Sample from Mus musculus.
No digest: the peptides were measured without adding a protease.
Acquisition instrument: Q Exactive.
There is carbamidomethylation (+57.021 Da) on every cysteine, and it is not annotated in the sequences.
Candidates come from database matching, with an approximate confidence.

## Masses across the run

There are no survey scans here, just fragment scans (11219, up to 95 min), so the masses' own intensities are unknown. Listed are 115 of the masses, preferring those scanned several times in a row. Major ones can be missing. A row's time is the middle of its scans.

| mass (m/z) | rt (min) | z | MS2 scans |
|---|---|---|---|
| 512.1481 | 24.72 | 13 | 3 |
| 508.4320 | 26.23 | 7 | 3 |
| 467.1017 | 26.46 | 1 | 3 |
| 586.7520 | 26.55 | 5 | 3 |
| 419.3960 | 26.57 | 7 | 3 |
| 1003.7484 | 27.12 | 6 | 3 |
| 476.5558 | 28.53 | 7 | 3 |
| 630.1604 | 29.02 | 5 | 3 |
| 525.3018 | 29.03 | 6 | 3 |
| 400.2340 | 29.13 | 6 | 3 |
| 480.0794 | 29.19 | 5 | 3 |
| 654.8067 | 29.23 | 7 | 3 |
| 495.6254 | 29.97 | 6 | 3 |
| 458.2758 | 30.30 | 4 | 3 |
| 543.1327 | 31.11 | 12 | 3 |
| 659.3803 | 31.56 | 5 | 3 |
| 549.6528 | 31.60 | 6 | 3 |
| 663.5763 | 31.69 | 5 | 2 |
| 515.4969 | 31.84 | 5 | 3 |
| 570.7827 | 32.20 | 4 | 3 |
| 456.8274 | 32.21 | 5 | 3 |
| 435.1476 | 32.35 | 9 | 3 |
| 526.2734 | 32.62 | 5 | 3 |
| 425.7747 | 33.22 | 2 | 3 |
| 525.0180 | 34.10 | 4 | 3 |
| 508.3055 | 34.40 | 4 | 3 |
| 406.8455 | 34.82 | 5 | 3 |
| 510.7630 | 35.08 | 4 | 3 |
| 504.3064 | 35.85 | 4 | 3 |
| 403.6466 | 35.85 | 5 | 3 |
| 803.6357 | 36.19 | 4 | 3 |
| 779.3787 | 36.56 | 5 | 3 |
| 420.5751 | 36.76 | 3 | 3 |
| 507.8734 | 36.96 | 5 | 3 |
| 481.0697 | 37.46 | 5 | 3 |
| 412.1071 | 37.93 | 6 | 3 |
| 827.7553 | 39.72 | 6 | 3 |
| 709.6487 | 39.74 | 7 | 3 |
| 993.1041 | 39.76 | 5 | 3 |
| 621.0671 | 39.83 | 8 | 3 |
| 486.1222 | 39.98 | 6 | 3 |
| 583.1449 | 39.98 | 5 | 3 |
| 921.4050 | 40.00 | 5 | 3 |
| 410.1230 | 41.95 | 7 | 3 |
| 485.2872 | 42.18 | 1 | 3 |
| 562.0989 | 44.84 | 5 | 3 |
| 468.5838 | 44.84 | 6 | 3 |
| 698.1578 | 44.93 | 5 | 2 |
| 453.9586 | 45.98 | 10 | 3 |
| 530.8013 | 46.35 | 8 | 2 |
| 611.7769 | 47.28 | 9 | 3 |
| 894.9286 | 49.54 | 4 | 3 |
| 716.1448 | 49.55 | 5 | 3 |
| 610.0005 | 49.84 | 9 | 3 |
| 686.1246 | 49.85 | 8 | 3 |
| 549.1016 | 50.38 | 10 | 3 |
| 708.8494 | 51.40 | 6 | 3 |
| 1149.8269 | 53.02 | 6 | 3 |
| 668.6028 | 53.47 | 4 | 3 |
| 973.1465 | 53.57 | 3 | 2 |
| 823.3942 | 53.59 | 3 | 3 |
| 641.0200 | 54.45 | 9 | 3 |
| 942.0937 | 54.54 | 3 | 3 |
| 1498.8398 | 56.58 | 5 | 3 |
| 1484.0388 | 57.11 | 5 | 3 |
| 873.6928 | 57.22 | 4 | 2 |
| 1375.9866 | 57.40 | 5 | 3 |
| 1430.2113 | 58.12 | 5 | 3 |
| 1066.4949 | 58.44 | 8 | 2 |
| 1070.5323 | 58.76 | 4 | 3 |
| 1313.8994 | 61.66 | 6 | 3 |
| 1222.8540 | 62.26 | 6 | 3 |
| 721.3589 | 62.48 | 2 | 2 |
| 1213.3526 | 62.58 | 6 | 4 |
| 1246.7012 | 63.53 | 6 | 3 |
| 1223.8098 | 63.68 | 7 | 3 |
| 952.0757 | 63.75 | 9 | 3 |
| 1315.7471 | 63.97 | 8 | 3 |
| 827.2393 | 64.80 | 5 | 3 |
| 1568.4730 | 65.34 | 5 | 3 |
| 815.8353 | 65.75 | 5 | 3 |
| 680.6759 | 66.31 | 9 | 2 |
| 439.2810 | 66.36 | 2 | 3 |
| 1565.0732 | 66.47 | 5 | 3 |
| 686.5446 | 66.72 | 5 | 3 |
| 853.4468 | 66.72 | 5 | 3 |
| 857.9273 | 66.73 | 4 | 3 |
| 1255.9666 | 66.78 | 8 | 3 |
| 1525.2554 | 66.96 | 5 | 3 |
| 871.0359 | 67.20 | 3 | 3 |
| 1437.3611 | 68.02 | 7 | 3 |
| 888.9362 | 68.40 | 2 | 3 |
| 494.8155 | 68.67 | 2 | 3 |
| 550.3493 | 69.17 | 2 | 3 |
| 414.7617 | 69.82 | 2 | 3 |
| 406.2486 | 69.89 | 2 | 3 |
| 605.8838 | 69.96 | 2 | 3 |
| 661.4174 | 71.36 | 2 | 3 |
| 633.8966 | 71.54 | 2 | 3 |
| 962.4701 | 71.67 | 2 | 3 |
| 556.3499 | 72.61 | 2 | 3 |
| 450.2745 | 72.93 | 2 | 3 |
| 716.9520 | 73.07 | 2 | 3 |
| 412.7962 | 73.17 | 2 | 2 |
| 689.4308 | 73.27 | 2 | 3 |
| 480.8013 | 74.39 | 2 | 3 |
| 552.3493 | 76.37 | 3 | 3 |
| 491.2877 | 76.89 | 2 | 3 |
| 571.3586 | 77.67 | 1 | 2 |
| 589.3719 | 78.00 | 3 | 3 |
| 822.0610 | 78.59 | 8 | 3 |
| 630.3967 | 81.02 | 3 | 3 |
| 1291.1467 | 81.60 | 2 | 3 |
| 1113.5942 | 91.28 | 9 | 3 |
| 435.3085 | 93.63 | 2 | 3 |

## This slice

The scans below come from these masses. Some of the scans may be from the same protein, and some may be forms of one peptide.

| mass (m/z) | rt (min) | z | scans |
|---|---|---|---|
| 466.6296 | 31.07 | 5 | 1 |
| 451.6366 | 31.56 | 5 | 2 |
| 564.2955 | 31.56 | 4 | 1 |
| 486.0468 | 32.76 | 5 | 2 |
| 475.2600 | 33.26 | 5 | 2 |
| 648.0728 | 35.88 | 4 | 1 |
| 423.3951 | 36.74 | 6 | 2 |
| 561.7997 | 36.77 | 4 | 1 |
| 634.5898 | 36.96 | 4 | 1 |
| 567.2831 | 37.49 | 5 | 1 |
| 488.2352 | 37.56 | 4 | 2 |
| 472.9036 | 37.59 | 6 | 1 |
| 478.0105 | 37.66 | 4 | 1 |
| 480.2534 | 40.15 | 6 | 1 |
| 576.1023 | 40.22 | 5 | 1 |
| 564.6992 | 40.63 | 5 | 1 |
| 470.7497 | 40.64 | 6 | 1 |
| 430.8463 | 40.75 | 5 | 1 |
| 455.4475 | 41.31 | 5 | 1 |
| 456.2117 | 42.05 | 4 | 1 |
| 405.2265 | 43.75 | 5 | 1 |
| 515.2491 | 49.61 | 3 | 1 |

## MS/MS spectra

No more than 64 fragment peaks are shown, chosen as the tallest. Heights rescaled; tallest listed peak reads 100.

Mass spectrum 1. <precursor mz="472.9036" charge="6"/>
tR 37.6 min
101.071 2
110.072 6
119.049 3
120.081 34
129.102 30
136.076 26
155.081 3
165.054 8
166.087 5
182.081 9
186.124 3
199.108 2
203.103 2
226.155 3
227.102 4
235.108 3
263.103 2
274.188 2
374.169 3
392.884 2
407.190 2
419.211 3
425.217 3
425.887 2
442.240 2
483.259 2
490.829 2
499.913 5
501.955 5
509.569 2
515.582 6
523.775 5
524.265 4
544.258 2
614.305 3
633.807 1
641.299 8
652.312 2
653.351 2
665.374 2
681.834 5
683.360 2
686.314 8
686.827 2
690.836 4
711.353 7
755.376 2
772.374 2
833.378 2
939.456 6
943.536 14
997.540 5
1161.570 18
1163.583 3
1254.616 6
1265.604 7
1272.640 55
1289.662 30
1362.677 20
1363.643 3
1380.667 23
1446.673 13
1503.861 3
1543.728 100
Top candidate: KDFLKNHKYDPGQKYHFGKFGDY, high, 90%
Fragment matches: 182.081 -> y1 +Y, 686.314 -> y6, 833.378 -> y7 +F, 1446.673 -> y12, 1543.728 -> y13 +P, 772.374 -> y13^2, 442.240 -> b7^2, 1289.662 -> b10 +KYD, 686.827 -> y11-NH3^2, 227.102 -> b2-NH3, 374.169 -> b3-NH3, 1272.640 -> b10-NH3, 155.081 -> int(PG), 186.124 -> int(GK), 235.108 -> int(DF-CO), 263.103 -> int(DF), 407.190 -> int(KYD), 711.353 -> int(PGQKYH), 101.071 -> imm(Q), 110.072 -> imm(H), 120.081 -> imm(F), 136.076 -> imm(Y)

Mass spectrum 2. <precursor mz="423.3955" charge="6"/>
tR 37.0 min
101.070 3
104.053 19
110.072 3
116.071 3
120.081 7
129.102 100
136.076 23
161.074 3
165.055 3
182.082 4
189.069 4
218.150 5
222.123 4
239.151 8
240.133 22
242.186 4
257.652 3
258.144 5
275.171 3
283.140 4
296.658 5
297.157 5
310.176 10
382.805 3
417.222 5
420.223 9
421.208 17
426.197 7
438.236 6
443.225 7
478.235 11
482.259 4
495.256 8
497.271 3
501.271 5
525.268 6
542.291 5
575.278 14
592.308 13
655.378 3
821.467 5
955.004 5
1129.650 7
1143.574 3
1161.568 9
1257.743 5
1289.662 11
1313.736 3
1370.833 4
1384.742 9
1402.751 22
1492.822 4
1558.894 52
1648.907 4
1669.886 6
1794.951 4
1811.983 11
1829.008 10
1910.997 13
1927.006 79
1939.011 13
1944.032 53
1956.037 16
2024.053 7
Top candidate: KEQGVLKDFLKNHKYDPGQKY, very high, 99%
Fragment matches: 182.082 -> y1 +Y, 310.176 -> y2 +K, 438.236 -> y3 +Q, 495.256 -> y4 +G, 592.308 -> y5 +P, 296.658 -> y5^2, 258.144 -> b2 +KE, 443.225 -> b4 +QG, 542.291 -> b5 +V, 655.378 -> b6 +L, 1829.008 -> b15, 1944.032 -> b16 +D, 420.223 -> y3-H2O, 421.208 -> y3-NH3, 575.278 -> y5-NH3, 240.133 -> b2-H2O, 426.197 -> b4-NH3, 525.268 -> b5-NH3, 1648.907 -> b14-NH3, 1811.983 -> b15-NH3, 1927.006 -> b16-NH3, 2024.053 -> b17-NH3, 242.186 -> int(LK), 283.140 -> int(PGQ), 101.070 -> imm(Q), 110.072 -> imm(H), 120.081 -> imm(F), 136.076 -> imm(Y)

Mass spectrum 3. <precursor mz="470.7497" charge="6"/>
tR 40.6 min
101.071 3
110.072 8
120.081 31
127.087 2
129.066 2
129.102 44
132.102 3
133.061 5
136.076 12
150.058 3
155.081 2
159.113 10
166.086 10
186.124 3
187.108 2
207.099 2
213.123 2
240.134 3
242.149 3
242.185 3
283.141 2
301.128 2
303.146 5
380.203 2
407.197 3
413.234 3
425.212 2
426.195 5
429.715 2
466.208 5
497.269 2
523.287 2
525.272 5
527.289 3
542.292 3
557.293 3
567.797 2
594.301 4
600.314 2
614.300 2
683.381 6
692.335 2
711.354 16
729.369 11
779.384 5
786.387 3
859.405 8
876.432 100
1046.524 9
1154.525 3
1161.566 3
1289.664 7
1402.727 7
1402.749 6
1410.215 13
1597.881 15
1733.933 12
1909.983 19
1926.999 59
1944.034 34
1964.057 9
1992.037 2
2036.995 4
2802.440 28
Compared with scan 2, this peptide measures about 284.13 Da heavier. Recurring here: that scan's b5 and b16. Shifted by that mass: scan 2's y1 to 466.208 (y3 here), y2 to 594.301 (y4 here), y4 to 779.384 (y6 here), y5 to 876.432 (y7 here).
Top candidate: KEQGVLKDFLKNHKYDPGQKYHF, high, 90%
Fragment matches: 166.086 -> y1 +F, 303.146 -> y2 +H, 466.208 -> y3 +Y, 594.301 -> y4 +K, 779.384 -> y6 +GQ, 876.432 -> y7 +P, 1154.525 -> y9 +YD, 2036.995 -> y16, 542.292 -> b5, 523.287 -> b9^2, 1944.034 -> b16, 859.405 -> y7-NH3, 240.134 -> b2-H2O, 425.212 -> b4-H2O, 426.195 -> b4-NH3, 525.272 -> b5-NH3, 1926.999 -> b16-NH3, 127.087 -> int(PG-CO), 155.081 -> int(PG), 242.185 -> int(LK), 283.141 -> int(PGQ), 301.128 -> int(YH), 380.203 -> int(KNH), 711.354 -> int(PGQKYH), 101.071 -> imm(Q), 110.072 -> imm(H), 120.081 -> imm(F), 136.076 -> imm(Y)

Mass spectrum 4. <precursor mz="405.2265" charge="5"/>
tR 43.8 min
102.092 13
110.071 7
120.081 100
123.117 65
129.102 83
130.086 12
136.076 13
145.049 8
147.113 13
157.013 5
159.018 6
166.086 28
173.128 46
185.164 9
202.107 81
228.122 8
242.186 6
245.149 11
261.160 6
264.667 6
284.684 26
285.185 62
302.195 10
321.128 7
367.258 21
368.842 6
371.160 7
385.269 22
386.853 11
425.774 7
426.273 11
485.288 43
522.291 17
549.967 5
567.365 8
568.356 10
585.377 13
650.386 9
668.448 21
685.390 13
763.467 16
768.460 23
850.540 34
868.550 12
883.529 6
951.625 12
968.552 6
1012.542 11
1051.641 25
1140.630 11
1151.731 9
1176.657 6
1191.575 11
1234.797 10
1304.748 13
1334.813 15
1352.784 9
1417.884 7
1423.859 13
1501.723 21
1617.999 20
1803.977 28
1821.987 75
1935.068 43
Top candidate: SIRETMKEQGVLKDFLK, very high, 99%
Fragment matches: 147.113 -> y1 +K, 522.291 -> y4 +DFL, 650.386 -> y5 +K, 763.467 -> y6 +L, 1176.657 -> y10, 1304.748 -> y11 +K, 1821.987 -> y15, 1935.068 -> y16 +I, 129.102 -> y1-H2O, 130.086 -> y1-NH3, 242.186 -> y2-H2O, 1803.977 -> y15-H2O, 173.128 -> a2, 120.081 -> imm(F)

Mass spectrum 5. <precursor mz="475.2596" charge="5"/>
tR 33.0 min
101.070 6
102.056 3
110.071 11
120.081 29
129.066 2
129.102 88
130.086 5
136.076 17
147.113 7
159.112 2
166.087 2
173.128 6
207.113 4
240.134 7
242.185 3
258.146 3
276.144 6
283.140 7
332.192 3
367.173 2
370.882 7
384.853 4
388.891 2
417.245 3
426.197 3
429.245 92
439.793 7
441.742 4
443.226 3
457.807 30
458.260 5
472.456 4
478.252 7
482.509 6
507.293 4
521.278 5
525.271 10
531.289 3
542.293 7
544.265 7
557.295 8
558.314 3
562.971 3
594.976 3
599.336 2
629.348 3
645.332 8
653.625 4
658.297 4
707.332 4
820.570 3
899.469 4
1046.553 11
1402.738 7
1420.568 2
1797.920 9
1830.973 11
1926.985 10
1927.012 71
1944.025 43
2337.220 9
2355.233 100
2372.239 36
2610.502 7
Against scan 2, the neutral mass is about 163.07 Da lighter. Recurring here: that scan's b2, b4, b5 and b16. Moved by the same mass: that scan's y2 to 147.113 (y1 here), y4 to 332.192 (y3 here), y5 to 429.245 (y4 here).
Top candidate: KEQGVLKDFLKNHKYDPGQK, high, 90%
Fragment matches: 147.113 -> y1 +K, 332.192 -> y3 +GQ, 429.245 -> y4 +P, 544.265 -> y5 +D, 707.332 -> y6 +Y, 1830.973 -> y15, 258.146 -> b2 +KE, 443.226 -> b4 +QG, 542.293 -> b5 +V, 1944.025 -> b16, 129.102 -> y1-H2O, 130.086 -> y1-NH3, 240.134 -> b2-H2O, 426.197 -> b4-NH3, 525.271 -> b5-NH3, 1927.012 -> b16-NH3, 242.185 -> int(LK), 283.140 -> int(PGQ), 101.070 -> imm(Q), 102.056 -> imm(E), 110.071 -> imm(H), 120.081 -> imm(F), 136.076 -> imm(Y)

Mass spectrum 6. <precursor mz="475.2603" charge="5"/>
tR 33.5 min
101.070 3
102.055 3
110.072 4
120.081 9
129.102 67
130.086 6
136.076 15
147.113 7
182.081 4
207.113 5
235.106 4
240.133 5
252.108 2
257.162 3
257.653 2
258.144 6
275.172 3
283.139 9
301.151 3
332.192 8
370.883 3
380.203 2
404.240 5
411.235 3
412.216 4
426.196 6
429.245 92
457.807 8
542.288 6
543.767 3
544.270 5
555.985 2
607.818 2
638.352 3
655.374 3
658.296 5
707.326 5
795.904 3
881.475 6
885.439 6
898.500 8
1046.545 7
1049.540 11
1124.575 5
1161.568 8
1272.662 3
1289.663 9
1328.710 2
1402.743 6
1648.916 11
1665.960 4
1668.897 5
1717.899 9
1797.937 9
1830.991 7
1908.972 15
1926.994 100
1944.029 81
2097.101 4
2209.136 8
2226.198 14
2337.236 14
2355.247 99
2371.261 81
Same precursor as scan 5. The peaks in common include that scan's b5, b16, y1, y3, y4, y5, y6 and y15.
Top candidate: KEQGVLKDFLKNHKYDPGQK, very high, 99%
Fragment matches: 147.113 -> y1 +K, 275.172 -> y2 +Q, 332.192 -> y3 +G, 429.245 -> y4 +P, 544.270 -> y5 +D, 707.326 -> y6 +Y, 543.767 -> y9^2 +NHK, 607.818 -> y10^2 +K, 1717.899 -> y14, 1830.991 -> y15 +L, 258.144 -> b2 +KE, 542.288 -> b5 +QGV, 655.374 -> b6 +L, 898.500 -> b8 +KD, 1665.960 -> b14, 555.985 -> b14^3, 1944.029 -> b16 +YD, 1049.540 -> b18^2 +PG, 2226.198 -> b19 +Q, 129.102 -> y1-H2O, 130.086 -> y1-NH3, 257.162 -> y2-H2O, 411.235 -> y4-H2O, 412.216 -> y4-NH3, 2097.101 -> y18-H2O, 240.133 -> b2-H2O, 426.196 -> b4-NH3, 638.352 -> b6-NH3, 881.475 -> b8-NH3, 1648.916 -> b14-NH3, 1926.994 -> b16-NH3, 2209.136 -> b19-NH3, 252.108 -> int(NH), 283.139 -> int(PGQ), 380.203 -> int(KNH), 101.070 -> imm(Q), 102.055 -> imm(E), 110.072 -> imm(H), 120.081 -> imm(F), 136.076 -> imm(Y)

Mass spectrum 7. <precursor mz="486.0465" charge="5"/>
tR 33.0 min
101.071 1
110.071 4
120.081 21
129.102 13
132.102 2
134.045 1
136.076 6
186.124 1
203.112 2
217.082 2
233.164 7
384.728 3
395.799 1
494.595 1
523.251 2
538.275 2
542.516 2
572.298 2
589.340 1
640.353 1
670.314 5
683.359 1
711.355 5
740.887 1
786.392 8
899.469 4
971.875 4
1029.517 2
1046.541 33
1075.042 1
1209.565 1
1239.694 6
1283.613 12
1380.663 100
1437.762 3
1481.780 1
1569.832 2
Top candidate: FLKNHKYDPGQKYHFGKFGD, high, 90%
Fragment matches: 134.045 -> y1 +D, 523.251 -> y5, 670.314 -> y6 +F, 1283.613 -> y11, 1380.663 -> y12 +P, 640.353 -> b5, 384.728 -> b6^2 +K, 1046.541 -> b8 +YD, 572.298 -> b9^2 +P, 1209.565 -> y10-NH3, 186.124 -> b3-H2O^2, 1029.517 -> b8-NH3, 233.164 -> a2, 711.355 -> int(PGQKYH), 101.071 -> imm(Q), 110.071 -> imm(H), 120.081 -> imm(F), 136.076 -> imm(Y)

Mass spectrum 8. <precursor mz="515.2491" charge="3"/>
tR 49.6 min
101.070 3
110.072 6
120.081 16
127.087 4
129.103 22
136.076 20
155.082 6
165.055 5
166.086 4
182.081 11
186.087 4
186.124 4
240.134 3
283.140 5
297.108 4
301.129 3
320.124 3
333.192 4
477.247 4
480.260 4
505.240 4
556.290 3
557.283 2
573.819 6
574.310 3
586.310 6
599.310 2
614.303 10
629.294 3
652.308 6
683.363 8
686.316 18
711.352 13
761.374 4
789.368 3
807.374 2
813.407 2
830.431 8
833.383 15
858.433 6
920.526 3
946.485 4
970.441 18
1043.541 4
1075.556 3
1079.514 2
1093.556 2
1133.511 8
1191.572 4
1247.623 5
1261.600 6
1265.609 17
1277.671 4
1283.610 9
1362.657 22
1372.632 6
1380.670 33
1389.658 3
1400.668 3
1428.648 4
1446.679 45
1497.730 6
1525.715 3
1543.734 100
Compared with scan 1, the neutral mass is about 1288.65 Da lighter. Shared peaks include scan 1's y1, y6, y7 and y12.
Top candidate: PGQKYHFGKFGDY, very high, 99%
Fragment matches: 182.081 -> y1 +Y, 297.108 -> y2 +D, 629.294 -> y5 +KFG, 686.316 -> y6 +G, 833.383 -> y7 +F, 970.441 -> y8 +H, 1133.511 -> y9 +Y, 1261.600 -> y10 +K, 1389.658 -> y11 +Q, 1446.679 -> y12 +G, 155.082 -> b2 +PG, 283.140 -> b3 +Q, 711.352 -> b6 +KYH, 858.433 -> b7 +F, 1043.541 -> b9 +GK, 1247.623 -> b11 +FG, 1362.657 -> b12 +D, 1372.632 -> y11-NH3, 556.290 -> b5-H2O, 127.087 -> a2, 683.363 -> a6, 830.431 -> a7, 1543.734 -> prec, 186.087 -> int(GQ), 186.124 -> int(GK), 301.129 -> int(YH), 320.124 -> int(FGD), 333.192 -> int(FGK), 477.247 -> int(GQKY), 480.260 -> int(FGKF), 557.283 -> int(QKYH), 101.070 -> imm(Q), 110.072 -> imm(H), 120.081 -> imm(F), 136.076 -> imm(Y)

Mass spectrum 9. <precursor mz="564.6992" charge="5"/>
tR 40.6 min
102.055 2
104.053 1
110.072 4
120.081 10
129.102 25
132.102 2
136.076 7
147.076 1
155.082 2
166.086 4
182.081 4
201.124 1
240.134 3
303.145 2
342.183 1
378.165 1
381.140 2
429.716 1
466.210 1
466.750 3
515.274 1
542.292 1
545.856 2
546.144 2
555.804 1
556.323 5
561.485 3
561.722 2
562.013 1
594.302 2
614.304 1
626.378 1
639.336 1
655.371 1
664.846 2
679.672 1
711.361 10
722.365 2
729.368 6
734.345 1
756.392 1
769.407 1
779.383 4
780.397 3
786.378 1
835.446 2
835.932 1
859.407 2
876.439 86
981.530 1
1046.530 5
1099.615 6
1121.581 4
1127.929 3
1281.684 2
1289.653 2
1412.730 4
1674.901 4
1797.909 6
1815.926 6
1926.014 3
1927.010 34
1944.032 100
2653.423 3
Same neutral mass as scan 3, at another charge and at about the same time. The peaks in common include that scan's b5, b16, y1, y2, y3, y4, y6 and y7.
Top candidate: KEQGVLKDFLKNHKYDPGQKYHF, very high, 99%
Fragment matches: 166.086 -> y1 +F, 303.145 -> y2 +H, 466.210 -> y3 +Y, 594.302 -> y4 +K, 722.365 -> y5 +Q, 779.383 -> y6 +G, 876.439 -> y7 +P, 679.672 -> y16^3, 1281.684 -> y21^2, 542.292 -> b5, 655.371 -> b6 +L, 1944.032 -> b16, 859.407 -> y7-NH3, 240.134 -> b2-H2O, 1926.014 -> b16-H2O, 1927.010 -> b16-NH3, 155.082 -> int(PG), 711.361 -> int(PGQKYH), 102.055 -> imm(E), 110.072 -> imm(H), 120.081 -> imm(F), 136.076 -> imm(Y)

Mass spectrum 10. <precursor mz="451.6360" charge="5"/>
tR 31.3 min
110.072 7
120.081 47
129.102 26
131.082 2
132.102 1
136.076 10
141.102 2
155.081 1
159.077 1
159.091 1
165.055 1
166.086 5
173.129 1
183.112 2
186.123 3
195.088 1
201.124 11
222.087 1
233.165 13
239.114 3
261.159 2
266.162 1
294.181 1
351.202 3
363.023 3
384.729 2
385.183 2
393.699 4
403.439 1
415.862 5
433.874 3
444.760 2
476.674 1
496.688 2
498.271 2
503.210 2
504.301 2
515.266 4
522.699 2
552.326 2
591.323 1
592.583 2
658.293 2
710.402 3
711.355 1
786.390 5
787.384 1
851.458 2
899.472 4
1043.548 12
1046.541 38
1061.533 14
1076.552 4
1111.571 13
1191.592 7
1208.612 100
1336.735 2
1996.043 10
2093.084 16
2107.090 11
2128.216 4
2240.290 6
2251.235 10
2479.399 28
Compared with scan 7, the neutral mass is about 172.05 Da lighter. The peaks in common include that scan's b6^2 and b8. Moved by the same mass: scan 7's y5 to 351.202 (y3 here), y6 to 498.271 (y4 here), y11 to 1111.571 (y9 here), y12 to 1208.612 (y10 here).
Top candidate: FLKNHKYDPGQKYHFGKF, very high, 99%
Fragment matches: 166.086 -> y1 +F, 294.181 -> y2 +K, 351.202 -> y3 +G, 498.271 -> y4 +F, 1111.571 -> y9, 1208.612 -> y10 +P, 2107.090 -> y17, 261.159 -> b2 +FL, 384.729 -> b6^2, 1046.541 -> b8 +YD, 1191.592 -> y10-NH3, 186.123 -> b3-H2O^2, 515.266 -> b8-NH3^2, 233.165 -> a2, 155.081 -> int(PG), 266.162 -> int(HK), 711.355 -> int(PGQKYH), 110.072 -> imm(H), 120.081 -> imm(F), 136.076 -> imm(Y)

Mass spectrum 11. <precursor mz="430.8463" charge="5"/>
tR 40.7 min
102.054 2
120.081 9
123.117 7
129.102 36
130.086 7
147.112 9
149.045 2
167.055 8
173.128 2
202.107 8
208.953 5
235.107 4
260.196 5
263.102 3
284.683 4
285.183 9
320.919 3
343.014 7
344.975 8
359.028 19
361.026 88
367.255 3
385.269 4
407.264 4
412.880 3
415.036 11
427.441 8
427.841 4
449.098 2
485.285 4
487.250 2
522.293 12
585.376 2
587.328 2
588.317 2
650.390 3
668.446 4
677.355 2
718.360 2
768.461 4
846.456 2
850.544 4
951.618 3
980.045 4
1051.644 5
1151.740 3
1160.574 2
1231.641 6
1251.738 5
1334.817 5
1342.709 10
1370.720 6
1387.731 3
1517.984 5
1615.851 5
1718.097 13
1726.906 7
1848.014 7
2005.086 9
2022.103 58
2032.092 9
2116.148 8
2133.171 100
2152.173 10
Compared with scan 4, the neutral mass is about 128.10 Da heavier. The peaks in common include that scan's y1, y4 and y5.
Top candidate: KSIRETMKEQGVLKDFLK, very high, 99%
Fragment matches: 147.112 -> y1 +K, 260.196 -> y2 +L, 407.264 -> y3 +F, 522.293 -> y4 +D, 650.390 -> y5 +K, 2022.103 -> y17, 846.456 -> b7, 1231.641 -> b10 +KEQ, 1387.731 -> b12 +GV, 129.102 -> y1-H2O, 130.086 -> y1-NH3, 2005.086 -> y17-NH3, 1370.720 -> b12-NH3, 1726.906 -> b15-NH3, 427.441 -> prec-NH3^5, 102.054 -> imm(E), 120.081 -> imm(F)

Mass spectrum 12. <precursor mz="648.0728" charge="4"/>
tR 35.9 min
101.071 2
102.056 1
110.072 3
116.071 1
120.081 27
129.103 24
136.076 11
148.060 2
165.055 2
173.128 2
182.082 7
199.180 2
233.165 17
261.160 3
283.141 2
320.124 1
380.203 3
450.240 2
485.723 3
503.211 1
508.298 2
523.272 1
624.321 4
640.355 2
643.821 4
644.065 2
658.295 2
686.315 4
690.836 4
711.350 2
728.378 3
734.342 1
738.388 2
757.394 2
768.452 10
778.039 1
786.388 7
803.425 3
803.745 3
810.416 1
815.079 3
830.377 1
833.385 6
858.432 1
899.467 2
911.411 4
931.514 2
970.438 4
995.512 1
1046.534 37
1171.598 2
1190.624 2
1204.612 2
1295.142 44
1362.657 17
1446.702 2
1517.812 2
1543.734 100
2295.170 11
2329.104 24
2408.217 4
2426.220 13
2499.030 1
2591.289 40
Against scan 7, this peptide measures about 163.07 Da heavier. Recurring here: that scan's b5 and b8. Shifted by that mass: scan 7's y5 to 686.315 (y6 here), y6 to 833.385 (y7 here), y11 to 1446.702 (y12 here), y12 to 1543.734 (y13 here).
Top candidate: FLKNHKYDPGQKYHFGKFGDY, very high, 99%
Fragment matches: 182.082 -> y1 +Y, 686.315 -> y6, 833.385 -> y7 +F, 970.438 -> y8 +H, 485.723 -> y8^2, 1446.702 -> y12, 1543.734 -> y13 +P, 911.411 -> y15^2 +YD, 734.342 -> y18^3 +NHK, 2329.104 -> y19 +K, 261.160 -> b2 +FL, 640.355 -> b5 +KNH, 768.452 -> b6 +K, 931.514 -> b7 +Y, 1046.534 -> b8 +D, 810.416 -> b13^2, 2408.217 -> b20, 1204.612 -> b20^2, 233.165 -> a2, 643.821 -> prec-NH3^4, 1295.142 -> prec^2, 283.141 -> int(PGQ), 320.124 -> int(FGD), 380.203 -> int(KNH), 508.298 -> int(KNHK), 101.071 -> imm(Q), 110.072 -> imm(H), 120.081 -> imm(F), 136.076 -> imm(Y)

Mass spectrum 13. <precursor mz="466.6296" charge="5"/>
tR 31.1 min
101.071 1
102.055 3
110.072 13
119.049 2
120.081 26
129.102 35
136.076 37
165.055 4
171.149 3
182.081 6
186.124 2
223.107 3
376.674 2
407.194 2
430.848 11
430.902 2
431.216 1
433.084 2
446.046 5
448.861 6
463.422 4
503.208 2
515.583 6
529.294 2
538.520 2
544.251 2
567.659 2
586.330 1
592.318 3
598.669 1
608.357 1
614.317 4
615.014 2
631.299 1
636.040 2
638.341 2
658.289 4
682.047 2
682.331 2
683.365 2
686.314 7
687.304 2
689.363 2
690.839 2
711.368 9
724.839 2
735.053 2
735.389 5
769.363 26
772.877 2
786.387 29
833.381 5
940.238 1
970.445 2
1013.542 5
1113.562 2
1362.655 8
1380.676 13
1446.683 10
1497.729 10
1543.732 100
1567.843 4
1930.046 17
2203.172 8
Against scan 12, this peptide measures about 260.15 Da lighter. Recurring here: that scan's y1, y6, y7, y8, y12 and y13. Moved by the same mass: scan 12's b8 to 786.387 (b6 here).
Top candidate: KNHKYDPGQKYHFGKFGDY, high, 90%
Fragment matches: 182.081 -> y1 +Y, 686.314 -> y6, 833.381 -> y7 +F, 970.445 -> y8 +H, 631.299 -> y10^2 +KY, 1446.683 -> y12 +GQ, 1543.732 -> y13 +P, 786.387 -> b6, 769.363 -> b6-NH3, 186.124 -> int(GK), 407.194 -> int(KYD), 544.251 -> int(HKYD), 101.071 -> imm(Q), 110.072 -> imm(H), 120.081 -> imm(F), 136.076 -> imm(Y)

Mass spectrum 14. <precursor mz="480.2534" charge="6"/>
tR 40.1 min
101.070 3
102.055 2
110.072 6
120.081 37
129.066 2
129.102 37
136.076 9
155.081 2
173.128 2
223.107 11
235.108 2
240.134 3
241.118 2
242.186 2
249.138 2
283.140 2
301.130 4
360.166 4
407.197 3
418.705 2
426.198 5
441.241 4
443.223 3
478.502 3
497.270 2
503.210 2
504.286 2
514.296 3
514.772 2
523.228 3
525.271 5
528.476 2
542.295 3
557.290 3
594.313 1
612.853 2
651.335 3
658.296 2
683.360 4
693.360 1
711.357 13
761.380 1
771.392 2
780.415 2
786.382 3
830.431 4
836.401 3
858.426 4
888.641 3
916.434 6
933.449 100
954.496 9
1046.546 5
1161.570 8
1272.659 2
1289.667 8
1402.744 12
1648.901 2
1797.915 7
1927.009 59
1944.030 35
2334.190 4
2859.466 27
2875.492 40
Against scan 9, this peptide measures about 57.02 Da heavier. Recurring here: scan 9's b5 and b16. Shifted by that mass: that scan's y1 to 223.107 (y2 here), y2 to 360.166 (y3 here), y3 to 523.228 (y4 here), y6 to 836.401 (y7 here), y7 to 933.449 (y8 here).
Top candidate: KEQGVLKDFLKNHKYDPGQKYHFG, high, 90%
Fragment matches: 223.107 -> y2 +FG, 360.166 -> y3 +H, 523.228 -> y4 +Y, 836.401 -> y7 +GQK, 418.705 -> y7^2, 933.449 -> y8 +P, 443.223 -> b4, 542.295 -> b5 +V, 1944.030 -> b16, 916.434 -> y8-NH3, 240.134 -> b2-H2O, 241.118 -> b2-NH3, 426.198 -> b4-NH3, 525.271 -> b5-NH3, 441.241 -> b8-NH3^2, 514.772 -> b9-NH3^2, 1648.901 -> b14-NH3, 1927.009 -> b16-NH3, 514.296 -> a5, 155.081 -> int(PG), 242.186 -> int(LK), 283.140 -> int(PGQ), 301.130 -> int(YH), 711.357 -> int(PGQKYH), 101.070 -> imm(Q), 102.055 -> imm(E), 110.072 -> imm(H), 120.081 -> imm(F), 136.076 -> imm(Y)

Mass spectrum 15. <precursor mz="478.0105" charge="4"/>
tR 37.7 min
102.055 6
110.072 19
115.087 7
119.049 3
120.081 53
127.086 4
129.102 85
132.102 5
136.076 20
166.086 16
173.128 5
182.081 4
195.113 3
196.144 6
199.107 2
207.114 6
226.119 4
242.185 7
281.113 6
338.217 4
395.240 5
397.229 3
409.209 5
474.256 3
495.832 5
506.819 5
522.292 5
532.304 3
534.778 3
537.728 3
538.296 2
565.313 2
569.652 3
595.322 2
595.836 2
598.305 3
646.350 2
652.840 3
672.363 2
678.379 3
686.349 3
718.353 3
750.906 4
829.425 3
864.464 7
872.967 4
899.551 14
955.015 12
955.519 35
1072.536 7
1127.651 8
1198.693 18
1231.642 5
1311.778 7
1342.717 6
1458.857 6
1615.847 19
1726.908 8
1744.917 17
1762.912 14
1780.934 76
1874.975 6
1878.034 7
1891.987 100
Against scan 11, this peptide measures about 241.18 Da lighter. The peaks in common include that scan's b10. Shifted by that mass: that scan's y3 to 166.086 (y1 here), y4 to 281.113 (y2 here), y5 to 409.209 (y3 here), y17 to 1780.934 (y15 here).
Top candidate: KSIRETMKEQGVLKDF, high, 90%
Fragment matches: 166.086 -> y1 +F, 281.113 -> y2 +D, 409.209 -> y3 +K, 522.292 -> y4 +L, 678.379 -> y6 +GV, 1780.934 -> y15, 1231.642 -> b10, 750.906 -> b13^2 +GVL, 1762.912 -> y15-H2O, 199.107 -> b2-NH3, 829.425 -> b7-NH3, 1726.908 -> b15-NH3, 955.015 -> prec^2, 102.055 -> imm(E), 120.081 -> imm(F)

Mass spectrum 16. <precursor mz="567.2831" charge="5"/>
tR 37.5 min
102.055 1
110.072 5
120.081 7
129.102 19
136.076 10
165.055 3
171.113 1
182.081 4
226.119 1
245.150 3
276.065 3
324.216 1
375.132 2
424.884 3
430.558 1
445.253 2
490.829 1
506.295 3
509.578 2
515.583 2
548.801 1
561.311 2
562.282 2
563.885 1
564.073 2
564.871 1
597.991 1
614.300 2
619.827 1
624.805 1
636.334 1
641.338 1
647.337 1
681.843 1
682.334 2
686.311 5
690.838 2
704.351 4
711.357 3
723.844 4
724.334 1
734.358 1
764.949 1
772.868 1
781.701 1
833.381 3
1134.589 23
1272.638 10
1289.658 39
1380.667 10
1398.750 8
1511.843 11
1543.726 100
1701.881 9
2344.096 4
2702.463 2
Same neutral mass as scan 1, at another charge and at about the same time. Shared peaks include scan 1's b10, y1, y6, y7 and y13.
Top candidate: KDFLKNHKYDPGQKYHFGKFGDY, high, 90%
Fragment matches: 182.081 -> y1 +Y, 686.311 -> y6, 833.381 -> y7 +F, 723.844 -> y12^2, 1543.726 -> y13 +P, 506.295 -> b8^2, 1289.658 -> b10 +YD, 430.558 -> b10^3, 226.119 -> b2-H2O, 1272.638 -> b10-NH3, 636.334 -> b10-H2O^2, 711.357 -> int(PGQKYH), 110.072 -> imm(H), 120.081 -> imm(F), 136.076 -> imm(Y)

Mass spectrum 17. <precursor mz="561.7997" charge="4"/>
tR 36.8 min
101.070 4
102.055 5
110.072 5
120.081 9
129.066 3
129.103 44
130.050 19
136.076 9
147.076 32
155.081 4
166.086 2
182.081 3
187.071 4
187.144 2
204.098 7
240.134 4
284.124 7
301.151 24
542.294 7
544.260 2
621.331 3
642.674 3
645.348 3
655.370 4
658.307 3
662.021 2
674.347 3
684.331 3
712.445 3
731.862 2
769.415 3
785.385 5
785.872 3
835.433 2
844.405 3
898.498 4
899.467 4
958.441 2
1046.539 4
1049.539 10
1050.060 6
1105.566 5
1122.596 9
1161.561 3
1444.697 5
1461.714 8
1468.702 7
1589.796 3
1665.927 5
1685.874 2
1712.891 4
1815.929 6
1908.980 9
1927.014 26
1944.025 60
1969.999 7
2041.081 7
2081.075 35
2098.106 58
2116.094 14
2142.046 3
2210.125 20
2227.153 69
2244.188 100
Relative to scan 5, the neutral mass is about 128.09 Da lighter. Recurring here: that scan's b5 and b16. Shifted by that mass: scan 5's y3 to 204.098 (y2 here), y4 to 301.151 (y3 here).
Top candidate: KEQGVLKDFLKNHKYDPGQ, very high, 99%
Fragment matches: 147.076 -> y1 +Q, 204.098 -> y2 +G, 301.151 -> y3 +P, 844.405 -> y7, 958.441 -> y8 +N, 1461.714 -> y12, 1589.796 -> y13 +K, 2116.094 -> y18, 542.294 -> b5, 655.370 -> b6 +L, 898.498 -> b8 +KD, 769.415 -> b13^2, 1665.927 -> b14 +K, 1944.025 -> b16 +YD, 2041.081 -> b17 +P, 2098.106 -> b18 +G, 1049.539 -> b18^2, 129.066 -> y1-H2O, 130.050 -> y1-NH3, 187.071 -> y2-NH3, 284.124 -> y3-NH3, 1444.697 -> y12-NH3, 1685.874 -> y14-NH3, 1969.999 -> y17-NH3, 240.134 -> b2-H2O, 1927.014 -> b16-NH3, 2081.075 -> b18-NH3, 1122.596 -> prec^2, 2244.188 -> prec, 155.081 -> int(PG), 101.070 -> imm(Q), 102.055 -> imm(E), 110.072 -> imm(H), 120.081 -> imm(F), 136.076 -> imm(Y)

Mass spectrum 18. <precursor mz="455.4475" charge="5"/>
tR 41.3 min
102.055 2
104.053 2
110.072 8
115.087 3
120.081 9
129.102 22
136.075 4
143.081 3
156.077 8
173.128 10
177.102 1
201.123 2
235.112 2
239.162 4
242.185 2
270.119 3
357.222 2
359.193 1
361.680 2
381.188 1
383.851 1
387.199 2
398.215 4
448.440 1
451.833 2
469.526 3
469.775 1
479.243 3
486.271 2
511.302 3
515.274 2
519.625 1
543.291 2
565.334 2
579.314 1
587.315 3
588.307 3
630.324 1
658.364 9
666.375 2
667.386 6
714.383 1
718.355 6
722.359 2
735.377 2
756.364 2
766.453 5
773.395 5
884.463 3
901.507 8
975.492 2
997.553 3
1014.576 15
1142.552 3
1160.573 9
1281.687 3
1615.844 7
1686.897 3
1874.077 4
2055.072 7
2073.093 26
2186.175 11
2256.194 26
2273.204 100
Relative to scan 4, the neutral mass is about 251.11 Da heavier. Shifted by that mass: scan 4's y1 to 398.215 (y3 here), y4 to 773.395 (y6 here), y6 to 1014.576 (y8 here), y15 to 2073.093 (y17 here), y16 to 2186.175 (y18 here).
Top candidate: SIRETMKEQGVLKDFLKNH, very high, 99%
Fragment matches: 156.077 -> y1 +H, 270.119 -> y2 +N, 398.215 -> y3 +K, 511.302 -> y4 +L, 658.364 -> y5 +F, 773.395 -> y6 +D, 387.199 -> y6^2, 1014.576 -> y8 +LK, 714.383 -> y12^2, 1686.897 -> y14 +MK, 2073.093 -> y17 +RET, 2186.175 -> y18 +I, 201.123 -> b2 +SI, 357.222 -> b3 +R, 486.271 -> b4 +E, 587.315 -> b5 +T, 718.355 -> b6 +M, 975.492 -> b8 +KE, 1160.573 -> b10 +QG, 630.324 -> b11^2 +V, 1615.844 -> b14 +LKD, 588.307 -> b15^3 +F, 381.188 -> y3-NH3, 756.364 -> y6-NH3, 884.463 -> y7-NH3, 997.553 -> y8-NH3, 1281.687 -> y11-NH3, 2055.072 -> y17-H2O, 479.243 -> b8-H2O^2, 1142.552 -> b10-H2O, 173.128 -> a2, 2273.204 -> prec, 242.185 -> int(LK), 102.055 -> imm(E), 104.053 -> imm(M), 110.072 -> imm(H), 120.081 -> imm(F)

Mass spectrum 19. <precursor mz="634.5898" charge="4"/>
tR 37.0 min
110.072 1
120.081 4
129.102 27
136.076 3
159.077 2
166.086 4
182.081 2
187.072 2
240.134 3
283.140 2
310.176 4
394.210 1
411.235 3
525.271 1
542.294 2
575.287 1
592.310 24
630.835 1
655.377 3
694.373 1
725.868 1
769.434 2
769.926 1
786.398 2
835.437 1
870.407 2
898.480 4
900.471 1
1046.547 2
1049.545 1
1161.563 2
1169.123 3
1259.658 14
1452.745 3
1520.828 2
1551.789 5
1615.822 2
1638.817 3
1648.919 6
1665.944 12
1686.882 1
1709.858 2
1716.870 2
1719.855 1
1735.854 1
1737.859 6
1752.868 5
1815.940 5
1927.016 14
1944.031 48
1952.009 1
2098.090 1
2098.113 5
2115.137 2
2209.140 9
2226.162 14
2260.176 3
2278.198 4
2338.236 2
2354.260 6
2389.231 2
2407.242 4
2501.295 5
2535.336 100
Same neutral mass as scan 2, in a different charge state and at about the same time. Shared peaks include scan 2's b5, b6, b16, y1, y2 and y5.
Top candidate: KEQGVLKDFLKNHKYDPGQKY, very high, 99%
Fragment matches: 182.081 -> y1 +Y, 310.176 -> y2 +K, 592.310 -> y5 +PGQ, 870.407 -> y7 +YD, 1752.868 -> y14, 2278.198 -> y19, 2407.242 -> y20 +E, 542.294 -> b5, 655.377 -> b6 +L, 769.434 -> b13^2, 1665.944 -> b14 +K, 1944.031 -> b16 +YD, 2098.113 -> b18 +PG, 2226.162 -> b19 +Q, 2354.260 -> b20 +K, 575.287 -> y5-NH3, 1735.854 -> y14-NH3, 2260.176 -> y19-H2O, 2389.231 -> y20-H2O, 240.134 -> b2-H2O, 525.271 -> b5-NH3, 1520.828 -> b13-NH3, 1648.919 -> b14-NH3, 1927.016 -> b16-NH3, 2209.140 -> b19-NH3, 1169.123 -> b20-NH3^2, 2535.336 -> prec, 283.140 -> int(PGQ), 411.235 -> int(PGQK), 110.072 -> imm(H), 120.081 -> imm(F), 136.076 -> imm(Y)

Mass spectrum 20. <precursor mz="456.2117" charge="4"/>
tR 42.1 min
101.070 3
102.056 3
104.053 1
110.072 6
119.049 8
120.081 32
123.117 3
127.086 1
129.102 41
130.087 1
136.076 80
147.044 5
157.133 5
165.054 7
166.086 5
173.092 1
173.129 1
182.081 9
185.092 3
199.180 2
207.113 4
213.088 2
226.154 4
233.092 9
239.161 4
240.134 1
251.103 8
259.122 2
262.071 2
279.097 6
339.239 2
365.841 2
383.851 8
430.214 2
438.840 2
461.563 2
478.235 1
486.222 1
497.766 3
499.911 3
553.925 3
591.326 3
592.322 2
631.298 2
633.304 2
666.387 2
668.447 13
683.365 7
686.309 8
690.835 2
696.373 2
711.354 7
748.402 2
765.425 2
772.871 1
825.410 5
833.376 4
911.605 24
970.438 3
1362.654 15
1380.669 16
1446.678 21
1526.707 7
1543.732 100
Relative to scan 8, the neutral mass is about 278.09 Da heavier. Shared peaks include scan 8's y1, y6, y7, y8 and y12.
Top candidate: YDPGQKYHFGKFGDY, very high, 99%
Fragment matches: 182.081 -> y1 +Y, 686.309 -> y6, 833.376 -> y7 +F, 970.438 -> y8 +H, 631.298 -> y10^2 +KY, 1446.678 -> y12 +GQ, 1543.732 -> y13 +P, 279.097 -> b2 +YD, 1526.707 -> y13-NH3, 486.222 -> b8-H2O^2, 251.103 -> a2, 185.092 -> int(DP-CO), 213.088 -> int(DP), 711.354 -> int(PGQKYH), 101.070 -> imm(Q), 110.072 -> imm(H), 120.081 -> imm(F), 136.076 -> imm(Y)

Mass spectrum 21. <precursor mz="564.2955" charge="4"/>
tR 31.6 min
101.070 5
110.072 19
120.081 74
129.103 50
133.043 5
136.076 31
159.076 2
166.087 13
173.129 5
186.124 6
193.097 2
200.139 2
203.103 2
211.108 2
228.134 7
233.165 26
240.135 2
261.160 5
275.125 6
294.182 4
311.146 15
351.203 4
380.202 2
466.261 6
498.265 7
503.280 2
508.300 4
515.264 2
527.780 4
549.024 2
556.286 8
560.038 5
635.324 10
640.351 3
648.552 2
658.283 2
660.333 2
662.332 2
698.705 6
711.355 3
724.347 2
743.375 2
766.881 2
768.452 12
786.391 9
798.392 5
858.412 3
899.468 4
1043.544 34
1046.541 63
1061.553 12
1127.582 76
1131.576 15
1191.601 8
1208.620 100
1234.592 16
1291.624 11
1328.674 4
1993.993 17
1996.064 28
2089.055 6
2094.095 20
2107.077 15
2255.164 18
Same neutral mass as scan 10, at another charge and at about the same time. Recurring here: that scan's b2, b8, y1, y2, y3, y4, y10 and y17.
Top candidate: FLKNHKYDPGQKYHFGKF, very high, 99%
Fragment matches: 166.087 -> y1 +F, 294.182 -> y2 +K, 351.203 -> y3 +G, 498.265 -> y4 +F, 635.324 -> y5 +H, 798.392 -> y6 +Y, 527.780 -> y8^2 +QK, 556.286 -> y9^2 +G, 1208.620 -> y10 +P, 662.332 -> y11^2 +D, 1993.993 -> y16, 2107.077 -> y17 +L, 261.160 -> b2 +FL, 640.351 -> b5 +KNH, 768.452 -> b6 +K, 466.261 -> b7^2 +Y, 1046.541 -> b8 +D, 1328.674 -> b11 +PGQ, 2089.055 -> b17, 1191.601 -> y10-NH3, 186.124 -> b3-H2O^2, 515.264 -> b8-NH3^2, 233.165 -> a2, 560.038 -> prec-NH3^4, 1127.582 -> prec^2, 380.202 -> int(KNH), 508.300 -> int(KNHK), 711.355 -> int(PGQKYH), 101.070 -> imm(Q), 110.072 -> imm(H), 120.081 -> imm(F), 136.076 -> imm(Y)

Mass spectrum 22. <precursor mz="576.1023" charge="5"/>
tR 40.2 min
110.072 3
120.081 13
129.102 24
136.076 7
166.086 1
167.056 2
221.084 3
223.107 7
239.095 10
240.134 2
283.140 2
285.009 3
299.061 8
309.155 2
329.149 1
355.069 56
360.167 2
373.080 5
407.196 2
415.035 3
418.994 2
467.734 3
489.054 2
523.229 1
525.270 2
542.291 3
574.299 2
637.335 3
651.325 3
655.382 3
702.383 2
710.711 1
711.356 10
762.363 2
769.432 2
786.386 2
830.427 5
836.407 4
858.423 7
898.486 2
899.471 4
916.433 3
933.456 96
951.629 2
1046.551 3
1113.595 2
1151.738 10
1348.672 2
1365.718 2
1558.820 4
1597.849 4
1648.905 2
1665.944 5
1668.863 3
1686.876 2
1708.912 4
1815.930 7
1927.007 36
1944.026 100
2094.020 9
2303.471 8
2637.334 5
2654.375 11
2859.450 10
The same neutral mass as scan 14, at another charge and at about the same time. Shared peaks include that scan's b5, b16, y2, y3, y4, y7 and y8.
Top candidate: KEQGVLKDFLKNHKYDPGQKYHFG, very high, 99%
Fragment matches: 223.107 -> y2 +FG, 360.167 -> y3 +H, 523.229 -> y4 +Y, 651.325 -> y5 +K, 836.407 -> y7 +GQ, 933.456 -> y8 +P, 2094.020 -> y17, 542.291 -> b5, 655.382 -> b6 +L, 898.486 -> b8 +KD, 769.432 -> b13^2, 1665.944 -> b14 +K, 1944.026 -> b16 +YD, 1113.595 -> b19^2 +PGQ, 2654.375 -> b22 +KYH, 762.363 -> y6-NH3, 916.433 -> y8-NH3, 240.134 -> b2-H2O, 525.270 -> b5-NH3, 1648.905 -> b14-NH3, 1927.007 -> b16-NH3, 2637.334 -> b22-NH3, 283.140 -> int(PGQ), 407.196 -> int(KYD), 574.299 -> int(PGQKY), 711.356 -> int(PGQKYH), 110.072 -> imm(H), 120.081 -> imm(F), 136.076 -> imm(Y)

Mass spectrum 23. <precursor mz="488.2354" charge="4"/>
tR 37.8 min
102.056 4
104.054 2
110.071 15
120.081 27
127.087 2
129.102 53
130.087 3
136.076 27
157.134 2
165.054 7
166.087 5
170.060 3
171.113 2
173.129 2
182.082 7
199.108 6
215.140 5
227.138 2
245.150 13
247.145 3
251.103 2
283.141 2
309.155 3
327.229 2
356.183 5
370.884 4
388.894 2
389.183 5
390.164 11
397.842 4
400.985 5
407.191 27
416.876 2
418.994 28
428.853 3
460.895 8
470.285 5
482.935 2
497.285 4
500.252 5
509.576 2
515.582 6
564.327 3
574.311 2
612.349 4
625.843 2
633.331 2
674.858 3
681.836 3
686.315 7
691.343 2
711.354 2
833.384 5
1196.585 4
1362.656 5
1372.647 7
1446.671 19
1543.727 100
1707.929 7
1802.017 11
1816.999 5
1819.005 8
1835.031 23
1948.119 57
Against scan 20, the neutral mass is about 128.09 Da heavier. The peaks in common include that scan's y1, y6, y7, y12 and y13. Shifted by that mass: scan 20's b2 to 407.191 (b3 here).
Top candidate: KYDPGQKYHFGKFGDY, high, 90%
Fragment matches: 182.082 -> y1 +Y, 686.315 -> y6, 833.384 -> y7 +F, 1446.671 -> y12, 1543.727 -> y13 +P, 407.191 -> b3 +KYD, 1372.647 -> y11-NH3, 389.183 -> b3-H2O, 390.164 -> b3-NH3, 283.141 -> int(PGQ), 711.354 -> int(PGQKYH), 110.071 -> imm(H), 120.081 -> imm(F), 136.076 -> imm(Y)

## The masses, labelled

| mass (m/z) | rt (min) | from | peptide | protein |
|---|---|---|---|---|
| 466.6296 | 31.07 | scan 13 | KNHKYDPGQKYHFGKFGDY | Pgc |
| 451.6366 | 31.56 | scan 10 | FLKNHKYDPGQKYHFGKF | Pgc |
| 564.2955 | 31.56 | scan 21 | FLKNHKYDPGQKYHFGKF | Pgc |
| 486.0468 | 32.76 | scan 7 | FLKNHKYDPGQKYHFGKFGD | Pgc |
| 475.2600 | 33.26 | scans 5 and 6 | KEQGVLKDFLKNHKYDPGQK | Pgc |
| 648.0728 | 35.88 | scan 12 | FLKNHKYDPGQKYHFGKFGDY | Pgc |
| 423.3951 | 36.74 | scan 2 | KEQGVLKDFLKNHKYDPGQKY | Pgc |
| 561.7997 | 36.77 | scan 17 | KEQGVLKDFLKNHKYDPGQ | Pgc |
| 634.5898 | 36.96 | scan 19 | KEQGVLKDFLKNHKYDPGQKY | Pgc |
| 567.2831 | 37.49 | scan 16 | KDFLKNHKYDPGQKYHFGKFGDY | Pgc |
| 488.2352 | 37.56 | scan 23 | KYDPGQKYHFGKFGDY | Pgc |
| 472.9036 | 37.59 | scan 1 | KDFLKNHKYDPGQKYHFGKFGDY | Pgc |
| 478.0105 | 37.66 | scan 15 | KSIRETMKEQGVLKDF | Pgc |
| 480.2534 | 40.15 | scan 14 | KEQGVLKDFLKNHKYDPGQKYHFG | Pgc |
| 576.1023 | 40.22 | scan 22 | KEQGVLKDFLKNHKYDPGQKYHFG | Pgc |
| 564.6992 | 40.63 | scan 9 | KEQGVLKDFLKNHKYDPGQKYHF | Pgc |
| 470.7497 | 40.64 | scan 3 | KEQGVLKDFLKNHKYDPGQKYHF | Pgc |
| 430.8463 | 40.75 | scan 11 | KSIRETMKEQGVLKDFLK | Pgc |
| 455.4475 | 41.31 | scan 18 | SIRETMKEQGVLKDFLKNH | Pgc |
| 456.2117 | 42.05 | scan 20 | YDPGQKYHFGKFGDY | Pgc |
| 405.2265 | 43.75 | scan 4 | SIRETMKEQGVLKDFLK | Pgc |
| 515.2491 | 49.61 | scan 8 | PGQKYHFGKFGDY | Pgc |

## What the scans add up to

- Scans 1, 2, 3, 4, 5, 6, 7, 8, 9, 10, 11, 12, 13, 14, 15, 16, 17, 18, 19, 20, 21, 22 and 23: 17 peptides of Gastricsin (Pgc, Q9D7R7). These scans cover residues 27-62 of its 392 residues.